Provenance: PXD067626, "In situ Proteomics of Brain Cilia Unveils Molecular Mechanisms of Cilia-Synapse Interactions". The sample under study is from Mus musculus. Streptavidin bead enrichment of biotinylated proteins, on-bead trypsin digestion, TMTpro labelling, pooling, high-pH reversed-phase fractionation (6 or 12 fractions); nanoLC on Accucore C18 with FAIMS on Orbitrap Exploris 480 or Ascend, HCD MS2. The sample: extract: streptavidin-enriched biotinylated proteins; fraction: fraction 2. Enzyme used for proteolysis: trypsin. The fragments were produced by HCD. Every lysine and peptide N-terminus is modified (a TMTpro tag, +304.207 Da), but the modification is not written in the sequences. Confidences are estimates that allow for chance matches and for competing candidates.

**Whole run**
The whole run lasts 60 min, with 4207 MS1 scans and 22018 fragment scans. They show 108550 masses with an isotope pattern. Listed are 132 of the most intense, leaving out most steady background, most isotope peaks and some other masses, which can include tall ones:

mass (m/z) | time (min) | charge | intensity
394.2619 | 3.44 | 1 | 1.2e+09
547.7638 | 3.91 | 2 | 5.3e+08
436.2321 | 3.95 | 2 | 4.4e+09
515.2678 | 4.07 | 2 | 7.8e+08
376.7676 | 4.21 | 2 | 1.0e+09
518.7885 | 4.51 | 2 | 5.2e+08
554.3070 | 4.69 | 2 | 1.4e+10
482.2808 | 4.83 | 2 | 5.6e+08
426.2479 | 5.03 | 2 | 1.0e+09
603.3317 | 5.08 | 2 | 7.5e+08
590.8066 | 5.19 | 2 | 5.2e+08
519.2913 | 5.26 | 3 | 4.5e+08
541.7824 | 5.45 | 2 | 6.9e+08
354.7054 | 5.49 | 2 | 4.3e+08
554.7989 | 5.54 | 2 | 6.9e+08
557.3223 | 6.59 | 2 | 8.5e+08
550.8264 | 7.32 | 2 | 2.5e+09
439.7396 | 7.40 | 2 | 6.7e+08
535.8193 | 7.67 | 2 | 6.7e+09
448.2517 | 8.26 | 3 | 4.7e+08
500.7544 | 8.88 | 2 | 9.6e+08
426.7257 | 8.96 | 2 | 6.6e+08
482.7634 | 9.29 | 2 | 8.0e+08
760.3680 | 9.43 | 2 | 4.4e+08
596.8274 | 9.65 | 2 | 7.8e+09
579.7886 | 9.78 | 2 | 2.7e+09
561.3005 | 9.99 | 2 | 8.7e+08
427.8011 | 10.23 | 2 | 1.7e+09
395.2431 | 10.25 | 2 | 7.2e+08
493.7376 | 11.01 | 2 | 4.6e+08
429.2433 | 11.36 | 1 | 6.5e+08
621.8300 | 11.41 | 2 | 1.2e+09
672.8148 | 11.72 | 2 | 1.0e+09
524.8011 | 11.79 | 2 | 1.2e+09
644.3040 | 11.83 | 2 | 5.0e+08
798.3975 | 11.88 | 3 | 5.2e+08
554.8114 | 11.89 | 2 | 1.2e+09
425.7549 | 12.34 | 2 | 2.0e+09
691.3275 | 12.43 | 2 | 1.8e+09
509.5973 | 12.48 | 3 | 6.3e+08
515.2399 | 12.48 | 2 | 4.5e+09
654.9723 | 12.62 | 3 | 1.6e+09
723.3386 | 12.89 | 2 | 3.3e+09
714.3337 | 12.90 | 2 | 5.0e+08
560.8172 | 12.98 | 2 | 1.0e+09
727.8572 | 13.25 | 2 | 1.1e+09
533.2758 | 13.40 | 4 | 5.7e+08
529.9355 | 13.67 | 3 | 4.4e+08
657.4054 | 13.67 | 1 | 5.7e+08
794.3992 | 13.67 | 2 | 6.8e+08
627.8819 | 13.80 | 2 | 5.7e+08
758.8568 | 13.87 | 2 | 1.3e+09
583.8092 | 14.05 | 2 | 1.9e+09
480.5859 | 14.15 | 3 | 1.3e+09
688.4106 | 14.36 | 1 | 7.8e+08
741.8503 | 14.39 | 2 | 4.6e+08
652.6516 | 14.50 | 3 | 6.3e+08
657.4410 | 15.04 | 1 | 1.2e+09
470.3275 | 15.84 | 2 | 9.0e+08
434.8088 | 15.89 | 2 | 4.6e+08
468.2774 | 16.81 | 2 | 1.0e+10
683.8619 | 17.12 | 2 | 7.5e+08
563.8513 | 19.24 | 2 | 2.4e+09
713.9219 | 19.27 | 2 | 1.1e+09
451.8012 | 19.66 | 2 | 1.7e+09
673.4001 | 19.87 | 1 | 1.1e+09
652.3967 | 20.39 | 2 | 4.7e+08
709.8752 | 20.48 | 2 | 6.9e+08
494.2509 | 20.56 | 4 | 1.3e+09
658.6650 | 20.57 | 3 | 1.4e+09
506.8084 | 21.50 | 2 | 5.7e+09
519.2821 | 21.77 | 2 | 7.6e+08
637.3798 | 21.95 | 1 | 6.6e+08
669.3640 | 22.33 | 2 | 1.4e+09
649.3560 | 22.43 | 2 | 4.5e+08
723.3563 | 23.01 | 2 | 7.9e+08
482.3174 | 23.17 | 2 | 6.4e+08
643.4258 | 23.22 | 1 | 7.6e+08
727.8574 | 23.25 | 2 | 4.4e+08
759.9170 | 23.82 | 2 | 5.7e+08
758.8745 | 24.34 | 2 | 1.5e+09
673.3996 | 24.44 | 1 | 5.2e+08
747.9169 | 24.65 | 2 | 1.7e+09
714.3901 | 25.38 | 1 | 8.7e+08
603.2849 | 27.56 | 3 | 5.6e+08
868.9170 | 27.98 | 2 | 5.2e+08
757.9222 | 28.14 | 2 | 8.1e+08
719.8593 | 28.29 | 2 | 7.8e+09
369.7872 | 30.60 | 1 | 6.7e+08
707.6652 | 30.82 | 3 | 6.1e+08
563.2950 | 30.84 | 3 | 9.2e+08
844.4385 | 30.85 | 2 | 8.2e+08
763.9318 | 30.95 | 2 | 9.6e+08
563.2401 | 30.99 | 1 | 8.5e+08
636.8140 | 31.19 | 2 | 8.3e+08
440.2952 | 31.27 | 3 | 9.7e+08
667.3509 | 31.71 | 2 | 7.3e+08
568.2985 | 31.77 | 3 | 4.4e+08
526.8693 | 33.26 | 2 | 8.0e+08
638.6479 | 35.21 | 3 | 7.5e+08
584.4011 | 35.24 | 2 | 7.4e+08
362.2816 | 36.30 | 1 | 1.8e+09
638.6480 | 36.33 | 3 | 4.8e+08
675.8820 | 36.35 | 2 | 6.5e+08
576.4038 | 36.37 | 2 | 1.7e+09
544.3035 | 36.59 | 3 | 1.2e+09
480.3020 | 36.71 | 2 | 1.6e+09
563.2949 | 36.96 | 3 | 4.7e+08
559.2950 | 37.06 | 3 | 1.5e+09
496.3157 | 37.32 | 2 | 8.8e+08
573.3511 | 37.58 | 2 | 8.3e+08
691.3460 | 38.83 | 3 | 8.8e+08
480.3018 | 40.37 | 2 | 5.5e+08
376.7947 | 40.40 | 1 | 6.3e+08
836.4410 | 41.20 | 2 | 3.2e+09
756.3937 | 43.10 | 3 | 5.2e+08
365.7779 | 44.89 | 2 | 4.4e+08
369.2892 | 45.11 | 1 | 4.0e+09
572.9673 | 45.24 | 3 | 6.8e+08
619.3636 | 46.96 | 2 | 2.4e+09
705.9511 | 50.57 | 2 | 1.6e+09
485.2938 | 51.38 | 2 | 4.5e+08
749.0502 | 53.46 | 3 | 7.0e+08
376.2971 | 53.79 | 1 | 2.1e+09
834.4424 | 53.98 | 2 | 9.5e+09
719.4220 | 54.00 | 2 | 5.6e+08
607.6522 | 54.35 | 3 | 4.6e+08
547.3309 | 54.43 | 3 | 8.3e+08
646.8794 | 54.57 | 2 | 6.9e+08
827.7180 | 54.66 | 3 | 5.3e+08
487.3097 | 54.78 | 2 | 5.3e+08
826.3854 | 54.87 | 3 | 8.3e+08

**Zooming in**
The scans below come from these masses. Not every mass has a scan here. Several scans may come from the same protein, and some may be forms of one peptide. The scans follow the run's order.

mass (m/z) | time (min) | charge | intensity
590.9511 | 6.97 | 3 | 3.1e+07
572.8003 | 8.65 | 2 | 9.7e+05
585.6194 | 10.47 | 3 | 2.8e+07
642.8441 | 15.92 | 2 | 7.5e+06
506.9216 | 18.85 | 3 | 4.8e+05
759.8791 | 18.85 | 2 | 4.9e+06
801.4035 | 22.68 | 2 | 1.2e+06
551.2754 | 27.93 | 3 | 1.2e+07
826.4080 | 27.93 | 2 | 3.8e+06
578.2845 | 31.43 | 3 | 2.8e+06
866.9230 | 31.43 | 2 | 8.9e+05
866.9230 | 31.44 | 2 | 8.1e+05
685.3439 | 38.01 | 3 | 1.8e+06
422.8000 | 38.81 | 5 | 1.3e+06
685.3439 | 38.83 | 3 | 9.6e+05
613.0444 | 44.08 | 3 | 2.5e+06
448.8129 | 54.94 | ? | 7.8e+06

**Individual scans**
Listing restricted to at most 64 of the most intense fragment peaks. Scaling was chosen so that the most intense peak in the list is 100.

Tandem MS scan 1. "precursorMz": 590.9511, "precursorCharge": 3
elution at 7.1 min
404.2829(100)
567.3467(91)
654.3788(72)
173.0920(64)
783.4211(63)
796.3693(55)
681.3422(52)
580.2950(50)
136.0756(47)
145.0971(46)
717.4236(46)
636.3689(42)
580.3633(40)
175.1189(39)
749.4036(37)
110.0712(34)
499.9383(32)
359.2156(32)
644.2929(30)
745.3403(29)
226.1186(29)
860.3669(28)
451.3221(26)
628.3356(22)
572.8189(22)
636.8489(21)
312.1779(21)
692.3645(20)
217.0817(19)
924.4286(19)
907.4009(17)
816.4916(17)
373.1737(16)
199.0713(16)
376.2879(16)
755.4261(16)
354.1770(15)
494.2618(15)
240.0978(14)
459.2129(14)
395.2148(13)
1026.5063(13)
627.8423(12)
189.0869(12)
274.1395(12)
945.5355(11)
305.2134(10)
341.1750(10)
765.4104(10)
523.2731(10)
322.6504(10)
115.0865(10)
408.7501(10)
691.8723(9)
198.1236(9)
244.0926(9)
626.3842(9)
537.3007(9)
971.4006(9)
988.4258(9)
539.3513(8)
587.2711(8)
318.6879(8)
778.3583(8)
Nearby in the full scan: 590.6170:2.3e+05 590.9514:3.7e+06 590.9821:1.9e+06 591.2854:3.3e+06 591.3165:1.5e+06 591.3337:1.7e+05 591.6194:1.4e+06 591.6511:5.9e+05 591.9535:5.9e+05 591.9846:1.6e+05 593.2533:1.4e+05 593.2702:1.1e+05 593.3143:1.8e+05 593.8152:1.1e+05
Assigned peaks: y1 175.1189; y2 312.1779; y3 459.2129; y4 587.2711; y5 644.2929; y5(2+) 322.6504; y6 745.3403; y6(2+) 373.1737; y7 860.3669; y8 988.4258; b1 404.2829; b2 567.3467; b3 654.3788; b4 783.4211; b6 1026.5063; y3-CH4SO 395.2148; y4-CH4SO 523.2731; y5-CH4SO 580.2950; y6-CH4SO 681.3422; y6-CH4SO(2+) 341.1750; y7-CH4SO 796.3693; y8-CH4SO 924.4286; y8-NH3 971.4006; b3-H2O 636.3689; b4-H2O 765.4104; a1 376.2879; a2 539.3513; a3 626.3842; a4 755.4261; internal SE-CO 189.0869; internal SE-H2O 199.0713; internal SE 217.0817; internal QD 244.0926; immonium H 110.0712; immonium Y 136.0756; tag ion 305.2134
Assignment: VYSEQDTGQM(+15.99)HR (very high)

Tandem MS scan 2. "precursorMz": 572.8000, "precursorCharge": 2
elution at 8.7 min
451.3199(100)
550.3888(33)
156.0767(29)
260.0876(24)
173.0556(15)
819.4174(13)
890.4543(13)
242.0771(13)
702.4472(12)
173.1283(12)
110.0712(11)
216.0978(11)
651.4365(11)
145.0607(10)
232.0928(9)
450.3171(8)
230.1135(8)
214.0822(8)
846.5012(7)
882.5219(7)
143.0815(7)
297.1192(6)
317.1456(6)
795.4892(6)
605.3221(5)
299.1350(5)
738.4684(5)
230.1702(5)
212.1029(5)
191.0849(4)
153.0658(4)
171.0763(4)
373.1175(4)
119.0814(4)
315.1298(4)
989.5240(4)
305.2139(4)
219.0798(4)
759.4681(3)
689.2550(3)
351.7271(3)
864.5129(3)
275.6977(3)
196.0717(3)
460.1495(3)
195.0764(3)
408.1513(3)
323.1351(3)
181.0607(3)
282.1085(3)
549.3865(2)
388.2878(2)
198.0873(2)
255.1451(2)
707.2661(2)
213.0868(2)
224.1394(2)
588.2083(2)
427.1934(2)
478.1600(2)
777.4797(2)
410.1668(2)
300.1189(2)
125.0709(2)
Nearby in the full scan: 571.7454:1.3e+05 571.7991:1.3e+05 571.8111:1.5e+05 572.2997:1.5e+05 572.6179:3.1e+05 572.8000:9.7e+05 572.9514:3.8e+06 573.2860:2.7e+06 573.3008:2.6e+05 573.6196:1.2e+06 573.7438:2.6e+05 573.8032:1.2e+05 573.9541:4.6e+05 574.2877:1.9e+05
Assigned peaks: y1 156.0767; y2 255.1451; b3 605.3221; b5 819.4174; b6 890.4543; b7 989.5240; y4-H2O(2+) 212.1029; immonium H 110.0712; tag ion 305.2139
Assignment: ENGVDAVH (high)

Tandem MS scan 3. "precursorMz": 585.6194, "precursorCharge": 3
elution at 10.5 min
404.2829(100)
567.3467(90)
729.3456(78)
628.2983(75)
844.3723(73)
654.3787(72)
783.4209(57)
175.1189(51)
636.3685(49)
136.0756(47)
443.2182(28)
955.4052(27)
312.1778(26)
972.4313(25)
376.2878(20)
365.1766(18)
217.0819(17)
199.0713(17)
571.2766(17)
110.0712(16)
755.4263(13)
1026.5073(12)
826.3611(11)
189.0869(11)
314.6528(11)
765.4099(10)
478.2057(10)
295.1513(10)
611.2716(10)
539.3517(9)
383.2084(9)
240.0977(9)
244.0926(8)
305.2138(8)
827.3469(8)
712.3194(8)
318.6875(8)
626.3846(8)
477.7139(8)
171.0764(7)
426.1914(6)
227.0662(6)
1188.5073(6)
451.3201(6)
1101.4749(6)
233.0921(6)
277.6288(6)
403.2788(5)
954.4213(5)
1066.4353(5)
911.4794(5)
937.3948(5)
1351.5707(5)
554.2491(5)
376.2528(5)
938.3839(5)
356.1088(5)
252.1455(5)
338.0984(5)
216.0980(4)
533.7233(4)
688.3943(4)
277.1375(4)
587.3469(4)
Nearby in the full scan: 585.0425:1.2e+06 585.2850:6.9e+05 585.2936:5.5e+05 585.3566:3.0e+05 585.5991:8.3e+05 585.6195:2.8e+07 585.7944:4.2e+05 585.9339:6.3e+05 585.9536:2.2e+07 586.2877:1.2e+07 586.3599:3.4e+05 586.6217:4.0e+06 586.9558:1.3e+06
Against scan 1, the neutral mass is about 16.00 Da lighter. The peaks in common include scan 1's b1, b2, b3, b4, b6, y1 and y2. Moved by the same mass, divided by the ion's charge: that scan's y3 to 443.2182, y4 to 571.2766, y5 to 628.2983, y5(2+) to 314.6528, y6 to 729.3456.
Assigned peaks: y1 175.1189; y2 312.1778; y3 443.2182; y4 571.2766; y5 628.2983; y5(2+) 314.6528; y6 729.3456; y6(2+) 365.1766; y7 844.3723; y8 972.4313; y9 1101.4749; y10 1188.5073; y11 1351.5707; b1 404.2829; b2 567.3467; b3 654.3787; b4 783.4209; b5 911.4794; b6 1026.5073; y2-NH3 295.1513; y3-NH3 426.1914; y4-NH3 554.2491; y4-NH3(2+) 277.6288; y5-NH3 611.2716; y6-NH3 712.3194; y7-H2O 826.3611; y7-NH3 827.3469; y8-H2O 954.4213; y8-NH3 955.4052; y8-H2O(2+) 477.7139; y8-NH3(2+) 478.2057; b3-H2O 636.3685; b4-H2O 765.4099; a1 376.2878; a2 539.3517; a3 626.3846; a4 755.4263; internal SE-CO 189.0869; internal SE-H2O 199.0713; internal QD-CO 216.0980; internal SE 217.0819; internal QD 244.0926; immonium H 110.0712; immonium Y 136.0756; tag ion 305.2138
Assignment: VYSEQDTGQMHR (very high)

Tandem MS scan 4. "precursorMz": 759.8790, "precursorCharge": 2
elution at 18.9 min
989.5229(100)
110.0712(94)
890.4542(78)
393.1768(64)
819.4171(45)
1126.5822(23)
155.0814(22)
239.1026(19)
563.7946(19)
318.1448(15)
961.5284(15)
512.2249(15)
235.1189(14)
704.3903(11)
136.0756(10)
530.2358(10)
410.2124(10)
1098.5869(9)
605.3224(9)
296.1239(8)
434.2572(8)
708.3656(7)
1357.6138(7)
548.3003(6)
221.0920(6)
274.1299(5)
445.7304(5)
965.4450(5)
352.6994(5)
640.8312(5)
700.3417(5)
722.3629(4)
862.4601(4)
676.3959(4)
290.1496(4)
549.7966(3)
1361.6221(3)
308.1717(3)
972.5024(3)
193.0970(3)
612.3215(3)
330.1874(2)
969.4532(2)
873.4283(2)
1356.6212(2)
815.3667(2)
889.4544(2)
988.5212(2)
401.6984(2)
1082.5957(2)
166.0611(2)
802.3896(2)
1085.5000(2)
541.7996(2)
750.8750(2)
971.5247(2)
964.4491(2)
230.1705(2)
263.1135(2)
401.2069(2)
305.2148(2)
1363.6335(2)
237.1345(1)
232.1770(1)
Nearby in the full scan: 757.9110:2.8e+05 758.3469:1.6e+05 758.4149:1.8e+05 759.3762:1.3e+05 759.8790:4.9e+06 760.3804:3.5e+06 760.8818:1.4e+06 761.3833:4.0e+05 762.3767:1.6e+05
Against scan 2, the neutral mass is about 374.16 Da heavier. Recurring here: that scan's b3, b5, b6 and b7. Moved by the same mass: that scan's y1 to 530.2358 (y5 here).
Assigned peaks: y2 239.1026; y3 296.1239; y4 393.1768; y5 530.2358; y7 700.3417; y8 815.3667; y11 1085.5000; b1 434.2572; b2 548.3003; b3 605.3224; b4 704.3903; b5 819.4171; b6 890.4542; b7 989.5229; b8 1126.5822; b8(2+) 563.7946; b9(2+) 612.3215; b10(2+) 640.8312; b11(2+) 722.3629; y2-H2O 221.0920; b5-NH3 802.3896; b6-NH3 873.4283; b7-NH3 972.5024; a4 676.3959; a6 862.4601; a7 961.5284; a8 1098.5869; precursor-H2O(2+) 750.8750; internal PG 155.0814; internal HP 235.1189; internal VH 237.1345; internal AVH 308.1717; internal PGY 318.1448; immonium H 110.0712; immonium Y 136.0756; tag ion 305.2148
Assignment: ENGVDAVHPGYG (very high)

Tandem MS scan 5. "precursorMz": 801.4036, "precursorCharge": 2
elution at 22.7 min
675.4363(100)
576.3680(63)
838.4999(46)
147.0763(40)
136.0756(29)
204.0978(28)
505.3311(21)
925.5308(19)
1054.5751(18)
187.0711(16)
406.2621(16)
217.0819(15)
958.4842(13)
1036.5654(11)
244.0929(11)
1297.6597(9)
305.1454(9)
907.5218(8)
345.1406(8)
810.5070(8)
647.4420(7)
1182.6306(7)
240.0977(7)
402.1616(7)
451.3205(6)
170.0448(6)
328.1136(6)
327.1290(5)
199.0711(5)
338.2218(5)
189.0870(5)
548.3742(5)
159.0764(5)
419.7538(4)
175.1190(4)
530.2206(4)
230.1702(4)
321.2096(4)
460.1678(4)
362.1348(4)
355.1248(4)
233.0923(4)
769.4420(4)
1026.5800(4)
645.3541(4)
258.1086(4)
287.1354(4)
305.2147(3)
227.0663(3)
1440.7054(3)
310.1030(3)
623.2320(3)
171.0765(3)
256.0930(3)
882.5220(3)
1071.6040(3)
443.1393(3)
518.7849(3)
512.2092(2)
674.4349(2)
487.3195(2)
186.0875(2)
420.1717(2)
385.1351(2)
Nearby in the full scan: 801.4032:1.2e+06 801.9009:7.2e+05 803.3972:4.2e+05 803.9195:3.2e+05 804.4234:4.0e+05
Assigned peaks: y1 147.0763; y2 204.0978; y3 305.1454; y4 420.1717; b1 406.2621; b2 505.3311; b3 576.3680; b4 675.4363; b5 838.4999; b6 925.5308; b7 1054.5751; b8 1182.6306; b9 1297.6597; y2-H2O 186.0875; y2-NH3 187.0711; y3-H2O 287.1354; y4-H2O 402.1616; y5-H2O 530.2206; b2-H2O 487.3195; b6-H2O 907.5218; b7-H2O 1036.5654; a3 548.3742; a4 647.4420; a5 810.5070; a7 1026.5800; internal TG 159.0764; internal SE-CO 189.0870; internal SE-H2O 199.0711; internal SE 217.0819; internal EQ-H2O 240.0977; internal QD 244.0929; internal EQ 258.1086; internal SEQ-H2O 327.1290; internal SEQ 345.1406; internal SEQD 460.1678; immonium Y 136.0756; tag ion 305.2147
Assignment: TVAVYSEQDTGQ (very high)

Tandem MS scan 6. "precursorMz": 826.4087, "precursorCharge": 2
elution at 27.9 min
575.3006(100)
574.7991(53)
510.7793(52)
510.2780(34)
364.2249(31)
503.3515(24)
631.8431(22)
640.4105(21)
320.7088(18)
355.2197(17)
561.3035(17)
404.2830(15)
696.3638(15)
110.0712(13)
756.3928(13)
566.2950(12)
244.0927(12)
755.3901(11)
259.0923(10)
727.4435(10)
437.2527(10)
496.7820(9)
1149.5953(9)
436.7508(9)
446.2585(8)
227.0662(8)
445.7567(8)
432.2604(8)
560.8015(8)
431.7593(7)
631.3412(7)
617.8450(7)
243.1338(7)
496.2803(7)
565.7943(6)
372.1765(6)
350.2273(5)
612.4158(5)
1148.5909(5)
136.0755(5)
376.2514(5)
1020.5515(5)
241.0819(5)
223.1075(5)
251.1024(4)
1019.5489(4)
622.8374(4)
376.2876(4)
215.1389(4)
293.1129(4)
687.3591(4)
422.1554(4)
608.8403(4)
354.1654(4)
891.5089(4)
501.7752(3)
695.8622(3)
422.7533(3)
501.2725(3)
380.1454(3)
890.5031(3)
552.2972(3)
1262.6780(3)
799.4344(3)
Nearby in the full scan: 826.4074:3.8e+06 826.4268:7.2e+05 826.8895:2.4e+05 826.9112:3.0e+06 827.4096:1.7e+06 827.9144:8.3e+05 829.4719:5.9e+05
Assigned peaks: b1 404.2830; b2 503.3515; b3 640.4105; b4 727.4435; b5 890.5031; b5(2+) 445.7567; b6 1019.5489; b6(2+) 510.2780; b7 1148.5909; b7(2+) 574.7991; b8(2+) 631.3412; b9(2+) 695.8622; y2-H2O 244.0927; b5-H2O(2+) 436.7508; b6-H2O(2+) 501.2725; b7-H2O(2+) 565.7943; a1 376.2876; a3 612.4158; internal EEL-H2O 354.1654; internal EEL 372.1765; internal SYE 380.1454; internal YEE 422.1554; immonium H 110.0712; immonium Y 136.0755; b5-H2O(2+) isotope 437.2527; b5(2+) isotope 446.2585; b6-H2O(2+) isotope 501.7752; b5 isotope 891.5089; b6 isotope 1020.5515
Assignment: VVHSYEELEEN (very high)

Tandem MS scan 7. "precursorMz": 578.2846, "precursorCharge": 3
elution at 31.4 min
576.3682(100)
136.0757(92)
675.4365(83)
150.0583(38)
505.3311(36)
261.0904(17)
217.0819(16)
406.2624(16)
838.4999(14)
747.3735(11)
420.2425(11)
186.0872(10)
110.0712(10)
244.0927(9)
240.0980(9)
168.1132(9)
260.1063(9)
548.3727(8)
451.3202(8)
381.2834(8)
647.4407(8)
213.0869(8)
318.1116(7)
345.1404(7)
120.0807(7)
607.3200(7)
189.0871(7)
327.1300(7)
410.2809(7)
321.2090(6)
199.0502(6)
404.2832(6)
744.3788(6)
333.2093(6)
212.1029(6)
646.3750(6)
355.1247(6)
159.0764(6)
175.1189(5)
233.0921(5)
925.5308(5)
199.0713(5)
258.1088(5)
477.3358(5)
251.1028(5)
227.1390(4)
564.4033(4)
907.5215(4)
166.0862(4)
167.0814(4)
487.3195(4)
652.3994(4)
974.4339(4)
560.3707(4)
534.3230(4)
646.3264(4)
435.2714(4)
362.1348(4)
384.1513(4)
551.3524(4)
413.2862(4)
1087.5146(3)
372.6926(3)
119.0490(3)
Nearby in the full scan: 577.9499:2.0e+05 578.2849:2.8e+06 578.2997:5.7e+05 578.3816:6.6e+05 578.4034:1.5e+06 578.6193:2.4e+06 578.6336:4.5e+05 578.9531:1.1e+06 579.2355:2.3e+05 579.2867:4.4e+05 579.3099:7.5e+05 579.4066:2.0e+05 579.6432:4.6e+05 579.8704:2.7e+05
Relative to scan 5, the neutral mass is about 131.04 Da heavier. Shared peaks include that scan's b1, b2, b3, b4, b5 and b6.
Assigned peaks: y1 150.0583; b1 406.2624; b2 505.3311; b3 576.3682; b4 675.4365; b5 838.4999; b6 925.5308; y2-H2O 260.1063; y2-NH3 261.0904; y3-NH3 318.1116; b2-H2O 487.3195; b6-H2O 907.5215; a2 477.3358; a3 548.3727; a4 647.4407; internal TG 159.0764; internal GQ 186.0872; internal SE-CO 189.0871; internal SE-H2O 199.0713; internal SE 217.0819; internal YS-H2O 233.0921; internal EQ-H2O 240.0980; internal QD 244.0927; internal YS 251.1028; internal EQ 258.1088; internal SEQ-H2O 327.1300; internal SEQ 345.1404; immonium Y 136.0757
Assignment: TVAVYSEQDTGQM (very high)

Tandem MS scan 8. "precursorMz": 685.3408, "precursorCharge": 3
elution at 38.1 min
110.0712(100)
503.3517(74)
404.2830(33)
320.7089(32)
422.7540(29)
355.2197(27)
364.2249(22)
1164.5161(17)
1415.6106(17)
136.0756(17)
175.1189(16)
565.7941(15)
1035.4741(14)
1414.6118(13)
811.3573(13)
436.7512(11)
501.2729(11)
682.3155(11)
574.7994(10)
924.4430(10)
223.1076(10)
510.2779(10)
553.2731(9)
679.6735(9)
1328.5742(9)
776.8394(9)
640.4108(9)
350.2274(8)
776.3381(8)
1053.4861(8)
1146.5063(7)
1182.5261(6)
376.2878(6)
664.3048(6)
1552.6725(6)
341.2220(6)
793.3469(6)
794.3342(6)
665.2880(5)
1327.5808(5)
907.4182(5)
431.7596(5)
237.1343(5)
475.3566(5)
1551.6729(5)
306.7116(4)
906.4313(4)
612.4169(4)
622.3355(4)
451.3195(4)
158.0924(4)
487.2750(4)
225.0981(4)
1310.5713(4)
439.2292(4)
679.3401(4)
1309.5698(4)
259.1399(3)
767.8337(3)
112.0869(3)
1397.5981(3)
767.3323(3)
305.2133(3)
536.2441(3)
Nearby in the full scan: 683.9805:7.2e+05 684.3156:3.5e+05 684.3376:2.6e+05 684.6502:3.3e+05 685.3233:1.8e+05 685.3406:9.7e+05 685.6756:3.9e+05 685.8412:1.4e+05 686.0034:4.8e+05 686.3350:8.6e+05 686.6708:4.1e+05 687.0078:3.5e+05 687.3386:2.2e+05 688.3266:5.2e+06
Assigned peaks: none made
Assignment: unassigned

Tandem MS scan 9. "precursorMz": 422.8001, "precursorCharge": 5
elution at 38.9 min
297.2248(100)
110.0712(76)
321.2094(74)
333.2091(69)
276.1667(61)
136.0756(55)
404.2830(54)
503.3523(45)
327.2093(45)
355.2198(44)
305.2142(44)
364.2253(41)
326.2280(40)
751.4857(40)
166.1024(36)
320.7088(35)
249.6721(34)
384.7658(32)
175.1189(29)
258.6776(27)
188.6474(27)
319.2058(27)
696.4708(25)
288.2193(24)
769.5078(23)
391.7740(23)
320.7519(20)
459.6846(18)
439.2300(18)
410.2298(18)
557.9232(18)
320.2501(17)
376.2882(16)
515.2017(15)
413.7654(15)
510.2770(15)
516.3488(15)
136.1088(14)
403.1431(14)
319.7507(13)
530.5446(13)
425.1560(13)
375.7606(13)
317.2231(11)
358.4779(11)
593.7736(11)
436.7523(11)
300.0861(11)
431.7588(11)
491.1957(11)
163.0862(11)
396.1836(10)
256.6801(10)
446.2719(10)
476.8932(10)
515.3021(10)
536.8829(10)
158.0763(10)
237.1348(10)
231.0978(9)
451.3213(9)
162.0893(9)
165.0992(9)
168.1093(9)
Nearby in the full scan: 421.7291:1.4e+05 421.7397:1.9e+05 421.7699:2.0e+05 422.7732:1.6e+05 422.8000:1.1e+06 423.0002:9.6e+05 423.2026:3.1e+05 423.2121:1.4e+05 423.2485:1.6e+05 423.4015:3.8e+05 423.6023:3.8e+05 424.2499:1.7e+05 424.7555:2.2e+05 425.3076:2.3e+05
Relative to scan 6, this peptide measures about 458.16 Da heavier. The peaks in common include scan 6's b1, b2 and b6(2+).
Assigned peaks: y1 175.1189; y2 276.1667; y3 439.2300; y6(2+) 425.1560; b1 404.2830; b2 503.3523; b3(2+) 320.7088; b4(2+) 364.2253; b6(2+) 510.2770; b4-H2O(2+) 355.2198; b5-H2O(2+) 436.7523; a1 376.2882; immonium H 110.0712; immonium Y 136.0756; tag ion 305.2142
Assignment: VVHSYEELEENYTR with a calcium ion in place of two protons (+37.947 Da) (unlocalised) (high)

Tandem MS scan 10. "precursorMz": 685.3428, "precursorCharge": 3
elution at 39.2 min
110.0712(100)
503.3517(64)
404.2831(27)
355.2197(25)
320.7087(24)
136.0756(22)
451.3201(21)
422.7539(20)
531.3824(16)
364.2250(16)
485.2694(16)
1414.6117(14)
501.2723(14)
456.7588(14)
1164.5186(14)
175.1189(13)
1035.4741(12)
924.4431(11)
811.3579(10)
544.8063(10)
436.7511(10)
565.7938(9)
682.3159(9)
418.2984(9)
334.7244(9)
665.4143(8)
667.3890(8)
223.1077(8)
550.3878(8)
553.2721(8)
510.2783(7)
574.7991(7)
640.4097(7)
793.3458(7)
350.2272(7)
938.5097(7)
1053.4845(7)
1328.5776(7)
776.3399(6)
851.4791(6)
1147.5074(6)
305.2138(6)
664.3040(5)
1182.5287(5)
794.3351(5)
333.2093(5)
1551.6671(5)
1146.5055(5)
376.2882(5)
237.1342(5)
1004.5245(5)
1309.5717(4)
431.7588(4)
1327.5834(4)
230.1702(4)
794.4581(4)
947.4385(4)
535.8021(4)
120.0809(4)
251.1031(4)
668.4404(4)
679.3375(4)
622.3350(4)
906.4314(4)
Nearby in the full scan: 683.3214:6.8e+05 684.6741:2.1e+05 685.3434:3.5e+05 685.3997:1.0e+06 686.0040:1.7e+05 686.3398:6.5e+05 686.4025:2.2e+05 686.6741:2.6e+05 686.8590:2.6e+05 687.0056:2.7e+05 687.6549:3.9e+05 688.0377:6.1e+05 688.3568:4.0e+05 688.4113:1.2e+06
Relative to scan 9, the neutral mass is about 55.96 Da lighter. The peaks in common include scan 9's b1, b2, b3(2+) and y1.
Assigned peaks: y1 175.1189; y4 553.2721; y5 682.3159; y6 811.3579; y7 924.4431; y8 1053.4845; y9 1182.5287; y11 1414.6117; y12 1551.6671; y12(2+) 776.3399; b1 404.2831; b2 503.3517; b3 640.4097; b3(2+) 320.7087; b4(2+) 355.2197; b5(2+) 436.7511; b6(2+) 501.2723; b7(2+) 565.7938; b8(2+) 622.3350; y5-H2O 664.3040; y6-H2O 793.3458; y6-NH3 794.3351; y7-H2O 906.4314; y8-H2O 1035.4741; y9-H2O 1164.5186; y10-H2O 1327.5834; a1 376.2882; precursor-H2O(3+) 679.3375; internal VH 237.1342; immonium H 110.0712; immonium Y 136.0756; tag ion 305.2138; y10-H2O isotope 1328.5776
Assignment: VVHS(-18.01)YEELEENYTR (moderate) or VVHSYE(-18.01)ELEENYTR (very low)
The site of the modification is ambiguous.

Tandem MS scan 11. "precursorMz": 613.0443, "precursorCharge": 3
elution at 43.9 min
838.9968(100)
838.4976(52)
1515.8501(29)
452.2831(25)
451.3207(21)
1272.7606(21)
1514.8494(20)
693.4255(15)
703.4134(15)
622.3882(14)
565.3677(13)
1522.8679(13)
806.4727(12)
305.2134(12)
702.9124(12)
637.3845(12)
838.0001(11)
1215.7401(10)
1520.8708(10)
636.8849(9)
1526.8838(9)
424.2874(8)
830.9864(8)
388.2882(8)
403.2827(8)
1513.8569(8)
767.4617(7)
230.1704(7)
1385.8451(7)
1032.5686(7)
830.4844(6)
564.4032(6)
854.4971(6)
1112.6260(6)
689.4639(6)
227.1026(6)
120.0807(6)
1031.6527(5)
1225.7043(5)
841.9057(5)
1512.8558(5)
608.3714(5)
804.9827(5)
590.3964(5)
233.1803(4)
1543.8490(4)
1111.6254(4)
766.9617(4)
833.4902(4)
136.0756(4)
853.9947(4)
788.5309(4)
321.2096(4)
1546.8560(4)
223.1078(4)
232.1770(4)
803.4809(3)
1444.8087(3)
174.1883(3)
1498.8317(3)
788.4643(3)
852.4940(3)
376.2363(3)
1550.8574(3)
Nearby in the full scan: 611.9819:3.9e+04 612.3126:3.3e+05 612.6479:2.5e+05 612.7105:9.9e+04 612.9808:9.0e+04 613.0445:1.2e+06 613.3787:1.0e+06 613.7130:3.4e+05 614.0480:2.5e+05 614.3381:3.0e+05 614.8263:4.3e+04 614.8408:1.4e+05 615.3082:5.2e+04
Assigned peaks: y1 451.3207; y4(2+) 403.2827; y6 1031.6527; y8 1215.7401; y8(2+) 608.3714; y9 1272.7606; y9(2+) 636.8849; y10 1385.8451; y10(2+) 693.4255; b1 452.2831; b2 565.3677; b3 622.3882; b5 806.4727; b7 1032.5686; y2-NH3 590.3964; y3-NH3 689.4639; y4-NH3 788.5309; b5-H2O 788.4643; a1 424.2874; immonium F 120.0807; tag ion 305.2134; y9(2+) isotope 637.3845
Assignment: FIGPSPEVVRK (very high)

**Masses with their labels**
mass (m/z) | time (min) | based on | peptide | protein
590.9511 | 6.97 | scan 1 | VYSEQDTGQM(+15.99)HR | Pc
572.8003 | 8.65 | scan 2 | ENGVDAVH | Pc
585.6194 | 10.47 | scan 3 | VYSEQDTGQMHR | Pc
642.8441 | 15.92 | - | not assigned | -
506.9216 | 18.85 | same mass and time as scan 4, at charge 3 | ENGVDAVHPGYG | Pc
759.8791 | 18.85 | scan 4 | ENGVDAVHPGYG | Pc
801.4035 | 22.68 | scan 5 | TVAVYSEQDTGQ | Pc
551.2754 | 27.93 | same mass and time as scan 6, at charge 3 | VVHSYEELEEN | Pc
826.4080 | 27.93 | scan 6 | VVHSYEELEEN | Pc
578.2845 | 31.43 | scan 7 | TVAVYSEQDTGQM | Pc
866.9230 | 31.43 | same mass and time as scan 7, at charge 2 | TVAVYSEQDTGQM | Pc
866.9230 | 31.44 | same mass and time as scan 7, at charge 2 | TVAVYSEQDTGQM | Pc
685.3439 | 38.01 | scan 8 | not assigned | -
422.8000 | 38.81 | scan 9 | VVHSYEELEENYTR with a calcium ion in place of two protons (+37.947 Da) (unlocalised) | Pc
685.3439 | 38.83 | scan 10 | VVHS(-18.01)YEELEENYTR (site uncertain) | Pc
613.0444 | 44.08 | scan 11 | FIGPSPEVVRK | Pc
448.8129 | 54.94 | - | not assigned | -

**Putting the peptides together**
- Scans 1, 2, 3, 4, 5, 6, 7, 9, 10 and 11: 8 peptides of Pyruvate carboxylase, mitochondrial (Pc, Q05920). These scans cover residues 63-77, 108-119, 138-148 and 206-219 of its 1178 residues.